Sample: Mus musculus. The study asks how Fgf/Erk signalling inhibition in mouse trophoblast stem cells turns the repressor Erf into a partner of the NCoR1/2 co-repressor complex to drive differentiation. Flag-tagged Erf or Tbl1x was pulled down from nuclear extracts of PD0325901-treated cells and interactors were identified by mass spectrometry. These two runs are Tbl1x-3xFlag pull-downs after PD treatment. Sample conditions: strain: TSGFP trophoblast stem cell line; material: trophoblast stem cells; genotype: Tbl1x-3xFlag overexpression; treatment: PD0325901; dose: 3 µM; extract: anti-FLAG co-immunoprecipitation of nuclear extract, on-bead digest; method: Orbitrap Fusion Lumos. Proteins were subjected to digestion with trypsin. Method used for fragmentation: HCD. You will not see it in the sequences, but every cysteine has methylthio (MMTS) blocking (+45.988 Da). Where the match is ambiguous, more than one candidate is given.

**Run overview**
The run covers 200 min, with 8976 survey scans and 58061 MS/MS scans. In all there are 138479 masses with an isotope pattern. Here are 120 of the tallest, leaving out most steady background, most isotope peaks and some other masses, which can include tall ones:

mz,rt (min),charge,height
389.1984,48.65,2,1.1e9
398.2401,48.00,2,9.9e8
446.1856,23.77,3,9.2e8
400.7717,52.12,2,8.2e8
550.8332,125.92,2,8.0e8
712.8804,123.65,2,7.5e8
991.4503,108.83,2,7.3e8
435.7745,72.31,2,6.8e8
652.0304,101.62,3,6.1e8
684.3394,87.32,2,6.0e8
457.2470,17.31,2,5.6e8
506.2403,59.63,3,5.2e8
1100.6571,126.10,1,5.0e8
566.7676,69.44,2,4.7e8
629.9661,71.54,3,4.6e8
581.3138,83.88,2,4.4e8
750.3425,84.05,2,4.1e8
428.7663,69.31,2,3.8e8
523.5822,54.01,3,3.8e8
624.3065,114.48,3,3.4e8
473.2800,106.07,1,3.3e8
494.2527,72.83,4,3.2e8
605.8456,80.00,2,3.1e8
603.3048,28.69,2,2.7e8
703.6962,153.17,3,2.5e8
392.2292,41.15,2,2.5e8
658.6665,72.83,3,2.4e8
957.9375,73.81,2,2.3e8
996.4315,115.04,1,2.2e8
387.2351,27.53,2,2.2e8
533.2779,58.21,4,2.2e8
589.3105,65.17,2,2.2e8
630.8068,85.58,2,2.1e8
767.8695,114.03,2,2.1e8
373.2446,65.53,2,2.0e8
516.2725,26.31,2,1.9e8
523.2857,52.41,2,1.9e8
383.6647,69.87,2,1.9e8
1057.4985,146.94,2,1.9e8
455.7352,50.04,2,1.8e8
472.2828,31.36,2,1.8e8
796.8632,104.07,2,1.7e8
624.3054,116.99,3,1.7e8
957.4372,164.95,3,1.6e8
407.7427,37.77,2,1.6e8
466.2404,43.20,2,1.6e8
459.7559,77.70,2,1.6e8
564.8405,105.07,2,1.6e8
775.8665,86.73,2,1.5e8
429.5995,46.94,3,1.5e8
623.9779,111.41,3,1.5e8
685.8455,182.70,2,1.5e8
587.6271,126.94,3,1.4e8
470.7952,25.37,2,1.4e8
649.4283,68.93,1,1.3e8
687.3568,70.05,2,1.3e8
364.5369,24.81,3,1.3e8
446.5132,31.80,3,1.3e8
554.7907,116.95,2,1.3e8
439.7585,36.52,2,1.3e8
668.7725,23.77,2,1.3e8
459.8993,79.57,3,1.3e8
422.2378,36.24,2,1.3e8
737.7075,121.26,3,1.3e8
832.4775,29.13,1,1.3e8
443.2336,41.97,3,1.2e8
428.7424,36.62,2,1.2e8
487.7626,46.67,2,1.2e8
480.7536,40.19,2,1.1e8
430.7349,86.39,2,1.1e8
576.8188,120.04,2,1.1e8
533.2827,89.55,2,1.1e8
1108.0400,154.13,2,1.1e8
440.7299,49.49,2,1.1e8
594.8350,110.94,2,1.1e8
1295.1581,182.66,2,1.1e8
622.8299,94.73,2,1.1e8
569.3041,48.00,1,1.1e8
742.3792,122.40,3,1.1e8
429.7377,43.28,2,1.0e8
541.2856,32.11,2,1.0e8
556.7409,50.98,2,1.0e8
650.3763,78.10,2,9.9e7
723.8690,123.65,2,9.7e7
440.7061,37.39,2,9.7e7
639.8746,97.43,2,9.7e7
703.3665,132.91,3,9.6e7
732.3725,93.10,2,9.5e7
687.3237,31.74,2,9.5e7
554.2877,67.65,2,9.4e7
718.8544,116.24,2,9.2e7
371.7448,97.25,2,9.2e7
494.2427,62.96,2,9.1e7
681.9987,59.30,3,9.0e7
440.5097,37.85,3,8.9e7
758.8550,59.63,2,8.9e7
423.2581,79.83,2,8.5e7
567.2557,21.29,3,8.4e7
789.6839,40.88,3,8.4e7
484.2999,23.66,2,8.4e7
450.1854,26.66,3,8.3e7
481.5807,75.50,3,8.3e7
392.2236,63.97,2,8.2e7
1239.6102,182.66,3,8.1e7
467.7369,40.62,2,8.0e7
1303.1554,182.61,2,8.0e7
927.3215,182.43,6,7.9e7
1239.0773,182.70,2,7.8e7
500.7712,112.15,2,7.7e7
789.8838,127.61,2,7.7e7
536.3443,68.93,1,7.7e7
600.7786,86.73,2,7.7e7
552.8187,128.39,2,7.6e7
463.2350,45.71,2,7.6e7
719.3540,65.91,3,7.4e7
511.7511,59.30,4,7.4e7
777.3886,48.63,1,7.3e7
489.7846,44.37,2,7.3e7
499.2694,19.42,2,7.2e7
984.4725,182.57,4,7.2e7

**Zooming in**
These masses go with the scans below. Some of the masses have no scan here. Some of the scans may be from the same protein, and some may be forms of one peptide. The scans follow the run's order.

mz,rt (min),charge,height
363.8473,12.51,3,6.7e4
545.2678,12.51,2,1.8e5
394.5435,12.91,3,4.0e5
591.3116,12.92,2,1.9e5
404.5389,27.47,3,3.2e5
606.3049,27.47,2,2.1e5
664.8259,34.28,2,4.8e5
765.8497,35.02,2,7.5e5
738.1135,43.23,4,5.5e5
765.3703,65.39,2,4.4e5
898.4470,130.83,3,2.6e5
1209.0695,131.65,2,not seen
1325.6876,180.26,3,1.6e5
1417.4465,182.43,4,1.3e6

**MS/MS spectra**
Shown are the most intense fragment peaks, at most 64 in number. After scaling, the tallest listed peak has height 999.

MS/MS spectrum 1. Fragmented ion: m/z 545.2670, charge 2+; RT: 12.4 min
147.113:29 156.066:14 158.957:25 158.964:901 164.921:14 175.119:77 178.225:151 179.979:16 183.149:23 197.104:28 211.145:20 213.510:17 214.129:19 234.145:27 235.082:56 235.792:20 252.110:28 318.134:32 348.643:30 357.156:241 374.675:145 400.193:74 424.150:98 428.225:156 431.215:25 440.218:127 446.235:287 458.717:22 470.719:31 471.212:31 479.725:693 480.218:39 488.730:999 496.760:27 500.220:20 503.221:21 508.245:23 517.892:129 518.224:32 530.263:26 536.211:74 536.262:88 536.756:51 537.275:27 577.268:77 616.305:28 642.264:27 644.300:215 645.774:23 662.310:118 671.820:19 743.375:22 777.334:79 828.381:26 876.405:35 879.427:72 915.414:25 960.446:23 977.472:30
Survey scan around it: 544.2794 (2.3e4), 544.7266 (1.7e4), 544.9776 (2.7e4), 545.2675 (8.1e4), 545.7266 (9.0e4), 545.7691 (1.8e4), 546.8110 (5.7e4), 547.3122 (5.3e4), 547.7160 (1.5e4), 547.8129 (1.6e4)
Matched peaks: {"y4": 446.24, "b6": 644.30, "b4": 428.23, "y6": 662.31, "parent-H2O++": 536.26, "y7": 777.33, "y1": 175.12, "parent-NH3++": 536.76, "y8": 876.41, "a6": 616.31, "b2-NH3": 197.10, "b8": 828.38, "b9": 915.41, "y9-NH3++": 508.25, "b2": 214.13}
Candidates:
- GRVDSEPSSR | almost certain

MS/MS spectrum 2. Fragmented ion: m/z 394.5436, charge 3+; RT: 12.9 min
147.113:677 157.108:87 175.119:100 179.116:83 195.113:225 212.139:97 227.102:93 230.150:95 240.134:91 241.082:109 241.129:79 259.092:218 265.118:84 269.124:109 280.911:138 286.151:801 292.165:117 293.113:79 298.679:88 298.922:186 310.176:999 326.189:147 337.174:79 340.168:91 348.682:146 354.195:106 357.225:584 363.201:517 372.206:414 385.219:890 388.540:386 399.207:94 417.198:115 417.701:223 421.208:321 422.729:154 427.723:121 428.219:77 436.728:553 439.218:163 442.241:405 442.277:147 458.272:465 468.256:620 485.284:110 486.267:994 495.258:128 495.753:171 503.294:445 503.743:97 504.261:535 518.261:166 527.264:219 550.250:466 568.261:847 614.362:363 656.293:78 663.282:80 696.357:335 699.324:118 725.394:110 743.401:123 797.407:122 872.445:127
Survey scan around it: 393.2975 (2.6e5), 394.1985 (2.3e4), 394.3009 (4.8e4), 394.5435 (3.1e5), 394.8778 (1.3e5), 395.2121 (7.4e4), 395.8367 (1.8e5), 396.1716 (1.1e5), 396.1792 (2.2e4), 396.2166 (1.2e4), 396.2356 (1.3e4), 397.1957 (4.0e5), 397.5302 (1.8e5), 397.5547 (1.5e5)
Matched peaks: {"y2": 310.18, "b4": 486.27, "b3": 385.22, "y4": 568.26, "b2": 286.15, "y1": 147.11, "b4-H2O": 468.26, "a3": 357.23, "b7++": 436.73, "y8-H2O++": 504.26, "b6-H2O++": 363.20, "y4-H2O": 550.25, "a4": 458.27, "b6++": 372.21, "parent-H2O+++": 388.54, "b5": 614.36, "y5": 696.36, "y3-H2O": 421.21, "internal EE": 259.09, "b8++": 518.26, "y3": 439.22, "y5++": 348.68, "b7": 872.45, "b6": 743.40, "y6": 797.41, "b7-H2O++": 427.72, "y2-H2O": 292.17, "b6-H2O": 725.39, "b2-NH3": 269.12, "internal EE-H2O": 241.08, "internal TK-H2O": 212.14, "internal TK": 230.15, "y6++": 399.21, "y5-NH3++": 340.17, "b5-H2O++": 298.68, "internal EY-CO": 265.12, "internal EY": 293.11}
Candidates:
- REVTKEEYK | almost certain

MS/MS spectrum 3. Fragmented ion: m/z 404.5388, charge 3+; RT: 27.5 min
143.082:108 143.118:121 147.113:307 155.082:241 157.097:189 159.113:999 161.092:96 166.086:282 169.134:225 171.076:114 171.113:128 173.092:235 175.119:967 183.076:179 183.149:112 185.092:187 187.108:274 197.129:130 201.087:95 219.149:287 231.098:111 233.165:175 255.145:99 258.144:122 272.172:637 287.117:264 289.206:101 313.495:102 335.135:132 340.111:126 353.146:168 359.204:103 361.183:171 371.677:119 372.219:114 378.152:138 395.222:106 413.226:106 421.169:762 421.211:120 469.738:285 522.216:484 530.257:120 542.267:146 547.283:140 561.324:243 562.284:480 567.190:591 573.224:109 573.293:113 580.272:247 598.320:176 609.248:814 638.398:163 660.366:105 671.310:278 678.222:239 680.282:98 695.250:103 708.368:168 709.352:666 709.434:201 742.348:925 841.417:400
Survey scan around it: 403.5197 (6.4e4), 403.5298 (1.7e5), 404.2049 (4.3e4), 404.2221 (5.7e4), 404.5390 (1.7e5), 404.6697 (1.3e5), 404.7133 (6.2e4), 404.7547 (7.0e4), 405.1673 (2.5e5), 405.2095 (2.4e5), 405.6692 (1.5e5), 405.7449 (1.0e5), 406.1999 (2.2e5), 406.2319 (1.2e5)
Matched peaks: {"a2": 159.11, "y1": 175.12, "y6": 742.35, "y7": 841.42, "y8++": 469.74, "y5": 671.31, "b2": 187.11, "y4": 542.27, "y7++": 421.21, "y6++": 371.68, "y3": 413.23, "y8+++": 313.50}
Candidates:
- SVSPVAEEHTR | almost certain

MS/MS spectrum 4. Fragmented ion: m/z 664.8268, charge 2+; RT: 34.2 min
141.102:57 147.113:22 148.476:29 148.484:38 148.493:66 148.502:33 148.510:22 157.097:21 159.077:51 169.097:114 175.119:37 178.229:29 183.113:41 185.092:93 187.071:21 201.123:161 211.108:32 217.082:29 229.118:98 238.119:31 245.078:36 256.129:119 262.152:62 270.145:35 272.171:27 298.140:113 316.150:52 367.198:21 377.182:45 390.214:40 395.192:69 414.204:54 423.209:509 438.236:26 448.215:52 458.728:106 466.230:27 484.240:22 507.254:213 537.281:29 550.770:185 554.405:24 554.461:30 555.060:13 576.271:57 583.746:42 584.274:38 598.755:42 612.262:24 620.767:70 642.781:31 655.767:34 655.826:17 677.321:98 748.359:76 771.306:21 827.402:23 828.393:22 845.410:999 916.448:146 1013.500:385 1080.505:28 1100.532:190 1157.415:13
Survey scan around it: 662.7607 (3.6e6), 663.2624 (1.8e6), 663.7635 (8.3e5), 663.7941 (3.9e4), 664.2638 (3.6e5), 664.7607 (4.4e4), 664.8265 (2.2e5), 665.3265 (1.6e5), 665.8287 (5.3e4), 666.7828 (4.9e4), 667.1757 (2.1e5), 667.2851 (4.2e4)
Matched peaks: {"y8": 845.41, "y8++": 423.21, "y10": 1013.50, "y10++": 507.25, "y11": 1100.53, "y11++": 550.77, "a2": 201.12, "y9": 916.45, "internal SPA": 256.13, "internal PA": 169.10, "b3-H2O": 298.14, "y9++": 458.73, "y6": 677.32, "b2": 229.12, "internal SP": 185.09, "y7": 748.36, "b4-H2O": 395.19, "y2": 262.15, "internal PA-CO": 141.10, "y5": 576.27, "y8-H2O++": 414.20, "b3": 316.15, "y4": 448.22, "internal GE-CO": 159.08, "y1": 175.12, "internal PAT": 270.15, "b2-H2O": 211.11, "internal SPA-H2O": 238.12, "internal ES": 217.08, "b5-H2O": 466.23, "internal PAPAT": 438.24, "y8-H2O": 827.40, "b5": 484.24, "internal SP-CO": 157.10, "internal GE": 187.07, "parent-H2O++": 655.83}
Candidates:
- EVSPAPATQGESR | almost certain

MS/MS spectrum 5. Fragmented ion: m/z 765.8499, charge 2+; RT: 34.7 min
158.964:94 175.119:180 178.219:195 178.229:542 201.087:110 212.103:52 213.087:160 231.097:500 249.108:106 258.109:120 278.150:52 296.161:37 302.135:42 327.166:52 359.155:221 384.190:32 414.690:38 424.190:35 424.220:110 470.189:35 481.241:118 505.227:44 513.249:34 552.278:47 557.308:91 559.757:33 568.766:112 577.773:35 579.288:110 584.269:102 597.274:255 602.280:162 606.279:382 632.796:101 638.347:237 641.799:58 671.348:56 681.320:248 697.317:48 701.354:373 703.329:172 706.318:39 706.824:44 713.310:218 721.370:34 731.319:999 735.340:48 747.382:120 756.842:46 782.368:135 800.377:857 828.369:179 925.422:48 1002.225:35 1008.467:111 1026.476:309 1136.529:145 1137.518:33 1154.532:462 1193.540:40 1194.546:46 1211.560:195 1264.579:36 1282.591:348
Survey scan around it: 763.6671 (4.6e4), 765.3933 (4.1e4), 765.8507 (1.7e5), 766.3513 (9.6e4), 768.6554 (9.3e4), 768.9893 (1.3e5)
Matched peaks: {"b7": 731.32, "y8": 800.38, "y2-H2O": 231.10, "b11": 1154.53, "y6": 606.28, "b13": 1282.59, "b10": 1026.48, "b12-H2O++": 597.27, "y4-H2O": 359.16, "b7-H2O": 713.31, "b12": 1211.56, "b8": 828.37, "y7": 703.33, "b6": 602.28, "b11-H2O": 1136.53, "y8-H2O": 782.37, "internal GAE": 258.11, "internal PPTQG": 481.24, "b11-H2O++": 568.77, "b10-H2O": 1008.47, "internal AE": 201.09, "internal PPTQ": 424.22, "y2": 249.11, "b6-H2O": 584.27, "b13-H2O++": 632.80, "b13++": 641.80, "internal PPT-H2O": 278.15, "internal PTQ": 327.17, "b9": 925.42, "b14-H2O++": 697.32, "internal PPTQGA": 552.28, "parent-H2O++": 756.84, "b12-NH3": 1194.55, "b14++ isotope": 706.82, "y5": 505.23, "y3-H2O": 302.14, "b12-H2O": 1193.54, "b14++": 706.32, "b8++": 414.69, "internal PPT": 296.16, "b13-H2O": 1264.58, "b11++": 577.77, "b11-NH3": 1137.52, "internal PTQG": 384.19}
Candidates:
- KTEGGEEPPTQGAET | almost certain

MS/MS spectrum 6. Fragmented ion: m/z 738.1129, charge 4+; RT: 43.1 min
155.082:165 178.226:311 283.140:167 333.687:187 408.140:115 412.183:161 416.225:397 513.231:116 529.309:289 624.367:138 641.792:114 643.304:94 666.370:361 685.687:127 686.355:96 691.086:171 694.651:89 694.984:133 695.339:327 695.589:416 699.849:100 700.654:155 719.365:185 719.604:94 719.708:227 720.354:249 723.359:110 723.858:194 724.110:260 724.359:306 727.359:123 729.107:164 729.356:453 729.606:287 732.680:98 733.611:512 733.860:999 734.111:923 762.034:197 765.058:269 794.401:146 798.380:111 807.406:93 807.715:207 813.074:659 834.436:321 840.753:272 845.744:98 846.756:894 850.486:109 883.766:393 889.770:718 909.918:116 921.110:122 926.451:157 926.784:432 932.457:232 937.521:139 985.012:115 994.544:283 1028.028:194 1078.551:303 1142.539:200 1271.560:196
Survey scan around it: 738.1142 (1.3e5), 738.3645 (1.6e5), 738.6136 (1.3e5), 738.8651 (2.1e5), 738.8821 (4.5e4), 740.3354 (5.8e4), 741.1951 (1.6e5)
Matched peaks: {"parent-NH3++++": 733.86, "parent-NH3++++ isotope": 734.11, "y26+++": 846.76, "y27+++": 889.77, "y25+++": 813.07, "parent-H2O++++": 733.61, "y4": 416.23, "y6": 666.37, "y17++": 834.44, "y29++++ 2nd isotope": 724.36, "y22++": 1078.55, "y5": 529.31, "y10": 994.54, "y23+++": 765.06, "y29++++ isotope": 724.11, "y28+++": 932.46, "b25+++": 807.72, "b24++": 1142.54, "b24+++": 762.03, "y21++": 1028.03, "y29++++": 723.86, "y6++": 333.69, "y22+++": 719.37, "b3": 283.14, "b2": 155.08, "b4": 412.18, "b22+++": 700.65, "y9": 937.52, "y21+++": 685.69, "b19++": 909.92, "b5": 513.23, "b13++": 641.79, "y8": 850.49}
Candidates:
- GPQETGSHTSGSRPPAPSSHGSLAHLGPSR | almost certain

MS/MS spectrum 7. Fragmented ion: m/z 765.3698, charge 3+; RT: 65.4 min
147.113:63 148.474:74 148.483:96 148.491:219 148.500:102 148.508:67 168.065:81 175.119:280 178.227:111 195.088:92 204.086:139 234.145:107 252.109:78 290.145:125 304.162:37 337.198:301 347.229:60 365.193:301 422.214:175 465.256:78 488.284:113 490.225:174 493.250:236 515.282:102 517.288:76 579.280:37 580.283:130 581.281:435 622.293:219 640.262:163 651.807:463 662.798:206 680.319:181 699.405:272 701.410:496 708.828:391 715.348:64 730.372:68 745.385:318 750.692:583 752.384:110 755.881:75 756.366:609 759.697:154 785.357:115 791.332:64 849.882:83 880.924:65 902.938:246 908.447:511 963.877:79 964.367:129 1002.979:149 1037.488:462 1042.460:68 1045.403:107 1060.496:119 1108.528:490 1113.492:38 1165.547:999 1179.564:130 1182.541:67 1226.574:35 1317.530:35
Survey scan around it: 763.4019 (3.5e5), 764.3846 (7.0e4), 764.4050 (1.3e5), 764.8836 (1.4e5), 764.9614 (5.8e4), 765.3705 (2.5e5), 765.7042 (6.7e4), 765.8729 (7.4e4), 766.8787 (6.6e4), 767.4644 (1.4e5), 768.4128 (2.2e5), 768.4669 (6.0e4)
Matched peaks: {"y1": 175.12, "b15++": 902.94, "y4": 490.23, "parent-NH3+++": 759.70, "b17++": 1002.98, "y2": 290.15, "b18++": 1060.50, "b13++": 752.38, "y14++": 849.88, "y6": 791.33, "y11": 1317.53}
Candidates:
- TPLQRPQRPQEGDWDAEDR | more likely than not

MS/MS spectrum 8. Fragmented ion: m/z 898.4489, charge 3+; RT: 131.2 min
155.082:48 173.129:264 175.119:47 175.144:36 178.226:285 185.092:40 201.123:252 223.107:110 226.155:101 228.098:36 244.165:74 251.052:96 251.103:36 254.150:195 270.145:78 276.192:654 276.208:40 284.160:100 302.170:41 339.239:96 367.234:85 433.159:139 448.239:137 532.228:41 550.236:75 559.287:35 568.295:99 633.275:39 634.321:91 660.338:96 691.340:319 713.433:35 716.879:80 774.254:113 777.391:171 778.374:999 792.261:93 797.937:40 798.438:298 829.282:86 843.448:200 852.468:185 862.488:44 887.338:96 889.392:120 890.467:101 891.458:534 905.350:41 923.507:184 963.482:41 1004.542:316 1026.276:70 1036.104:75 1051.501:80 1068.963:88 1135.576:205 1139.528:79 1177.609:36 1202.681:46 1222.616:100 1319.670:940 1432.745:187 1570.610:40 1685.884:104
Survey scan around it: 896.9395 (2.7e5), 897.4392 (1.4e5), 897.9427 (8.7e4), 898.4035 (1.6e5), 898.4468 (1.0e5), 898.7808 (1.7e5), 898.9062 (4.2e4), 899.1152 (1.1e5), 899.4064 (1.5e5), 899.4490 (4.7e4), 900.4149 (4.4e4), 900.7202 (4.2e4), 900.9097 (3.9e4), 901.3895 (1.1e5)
Matched peaks: {"y12": 1319.67, "a2": 173.13, "b2": 201.12, "y10": 1135.58, "y16++": 843.45, "internal PGV": 254.15, "y13": 1432.75, "y7": 852.47, "y8": 923.51, "b4-H2O": 433.16, "y16": 1685.88, "y11": 1222.62, "b3-H2O": 284.16, "y10++": 568.30, "y12++": 660.34, "internal PGVL": 367.23, "y13++": 716.88, "b5": 550.24, "y1": 175.12, "b5-H2O": 532.23, "b3": 302.17, "y18-H2O++": 963.48, "b6-H2O": 633.28, "y10-H2O++": 559.29}
Candidates:
- TVTCVTVEEPGVLPSPDAPQITTHR | highly likely

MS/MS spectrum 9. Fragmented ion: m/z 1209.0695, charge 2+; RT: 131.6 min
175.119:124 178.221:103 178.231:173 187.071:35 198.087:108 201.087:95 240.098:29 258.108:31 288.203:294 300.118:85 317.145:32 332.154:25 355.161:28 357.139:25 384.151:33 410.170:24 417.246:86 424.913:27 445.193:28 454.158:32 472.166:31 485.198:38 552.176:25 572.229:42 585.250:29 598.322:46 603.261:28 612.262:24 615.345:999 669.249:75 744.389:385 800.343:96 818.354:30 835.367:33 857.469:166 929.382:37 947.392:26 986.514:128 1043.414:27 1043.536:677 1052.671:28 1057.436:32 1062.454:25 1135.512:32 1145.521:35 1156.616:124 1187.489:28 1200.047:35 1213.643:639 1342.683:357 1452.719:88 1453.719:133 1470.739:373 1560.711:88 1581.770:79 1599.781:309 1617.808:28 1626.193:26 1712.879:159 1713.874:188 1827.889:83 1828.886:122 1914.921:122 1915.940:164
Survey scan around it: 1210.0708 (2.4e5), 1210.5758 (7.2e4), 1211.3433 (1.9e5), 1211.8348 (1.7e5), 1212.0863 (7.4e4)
Matched peaks: {"y5": 615.35, "y9": 1043.54, "y11": 1213.64, "y6": 744.39, "y13": 1470.74, "y12": 1342.68, "y14": 1599.78, "y2": 288.20, "y15 isotope": 1713.87, "y7": 857.47, "y17 isotope": 1915.94, "y15": 1712.88, "y13-NH3": 1453.72, "y8": 986.51, "y10": 1156.62, "y1": 175.12, "y17": 1914.92, "y16 isotope": 1828.89, "b3-H2O": 198.09, "b9-H2O": 800.34, "internal AE": 201.09, "y13-H2O": 1452.72, "y3": 417.25, "y16": 1827.89, "y14-H2O": 1581.77, "y5-NH3": 598.32, "b7-H2O": 572.23, "b6-H2O": 485.20, "b10-H2O": 929.38, "internal EG": 187.07, "b5-H2O": 384.15, "b11-H2O": 1057.44, "internal EQ": 258.11, "b9": 818.35, "internal EQ-H2O": 240.10, "internal SDLE": 445.19, "b10": 947.39}
Candidates:
- GSAEGTSDLEQEGLGEIEPTEIR | almost certain

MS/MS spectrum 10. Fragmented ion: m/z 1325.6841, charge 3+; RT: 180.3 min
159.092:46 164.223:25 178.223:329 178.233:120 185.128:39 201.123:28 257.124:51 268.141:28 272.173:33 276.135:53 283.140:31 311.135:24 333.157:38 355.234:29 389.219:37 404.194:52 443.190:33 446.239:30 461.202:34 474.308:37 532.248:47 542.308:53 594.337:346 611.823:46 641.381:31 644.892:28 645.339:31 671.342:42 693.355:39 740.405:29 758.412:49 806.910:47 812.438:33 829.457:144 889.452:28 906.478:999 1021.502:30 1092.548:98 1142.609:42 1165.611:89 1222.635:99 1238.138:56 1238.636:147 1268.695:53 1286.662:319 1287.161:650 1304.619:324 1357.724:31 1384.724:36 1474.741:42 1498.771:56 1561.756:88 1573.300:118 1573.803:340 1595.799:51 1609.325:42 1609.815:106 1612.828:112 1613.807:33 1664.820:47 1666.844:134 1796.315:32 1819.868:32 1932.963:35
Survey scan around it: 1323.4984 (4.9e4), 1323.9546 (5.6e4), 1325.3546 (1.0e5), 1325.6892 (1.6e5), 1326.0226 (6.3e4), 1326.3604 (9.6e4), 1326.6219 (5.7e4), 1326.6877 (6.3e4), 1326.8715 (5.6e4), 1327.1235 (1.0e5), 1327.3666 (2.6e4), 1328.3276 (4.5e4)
Matched peaks: {"y9": 906.48, "y25++": 1287.16, "y6": 594.34, "y30++": 1573.80, "y13": 1304.62, "y24++": 1238.64, "b8": 829.46, "y31++ isotope": 1609.82, "y11": 1092.55, "y16": 1561.76, "internal FQ": 276.14, "internal PPPIH": 542.31, "internal FQQ": 404.19, "internal QQ": 257.12, "b7": 758.41, "y32-NH3++": 1664.82, "b11-H2O": 1142.61, "y31++": 1609.33, "y15": 1474.74, "internal PFSELP": 671.34, "b2": 185.13, "internal GFQ": 333.16, "b26++": 1384.72, "y19": 1932.96, "internal PFSE": 461.20, "b8-NH3": 812.44, "y2": 272.17, "y18": 1819.87, "internal PPPIHV": 641.38, "y10": 1021.50, "internal IGFQ": 446.24, "b7-H2O": 740.41, "b4": 355.23, "y9-NH3": 889.45}
Candidates:
- ALIGFQQAPFSELPPPIHVLQ(deam)ESGLPDADPSQPPGAPR | about even
- ALIGFQQAPFSELPPPIHVLQESGLPDADPSQPPGAPR isolated at M+1 | less likely
A deamidated peptide is hard to tell from a heavier isotope of the unmodified one.

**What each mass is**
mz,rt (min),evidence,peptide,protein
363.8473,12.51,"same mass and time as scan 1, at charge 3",GRVDSEPSSR,Phrf1
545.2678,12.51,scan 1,GRVDSEPSSR,Phrf1
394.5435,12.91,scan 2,REVTKEEYK,Phrf1
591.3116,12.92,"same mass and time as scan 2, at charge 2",REVTKEEYK,Phrf1
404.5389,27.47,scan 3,SVSPVAEEHTR,Phrf1
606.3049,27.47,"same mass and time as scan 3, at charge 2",SVSPVAEEHTR,Phrf1
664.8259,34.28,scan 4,EVSPAPATQGESR,Phrf1
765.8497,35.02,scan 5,KTEGGEEPPTQGAET,Phrf1
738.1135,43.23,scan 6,GPQETGSHTSGSRPPAPSSHGSLAHLGPSR,Phrf1
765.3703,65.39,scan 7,TPLQRPQRPQEGDWDAEDR (uncertain),"Phrf1, if the peptide is right"
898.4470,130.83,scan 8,TVTCVTVEEPGVLPSPDAPQITTHR,Phrf1
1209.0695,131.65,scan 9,GSAEGTSDLEQEGLGEIEPTEIR,Phrf1
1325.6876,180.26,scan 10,ALIGFQQAPFSELPPPIHVLQ(deam)ESGLPDADPSQPPGAPR (uncertain),Phrf1
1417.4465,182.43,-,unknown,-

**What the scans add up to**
- Scans 1, 2, 3, 4, 5, 6, 8, 9 and 10: 9 peptides of PHD and RING finger domain-containing protein 1 (Phrf1, A6H619). These scans cover residues 727-766, 913-935, 968-992, 1043-1053, 1199-1211, 1451-1488, 1618-1626 and 1668-1682 of its 1682 residues. Scan 7 may belong here too.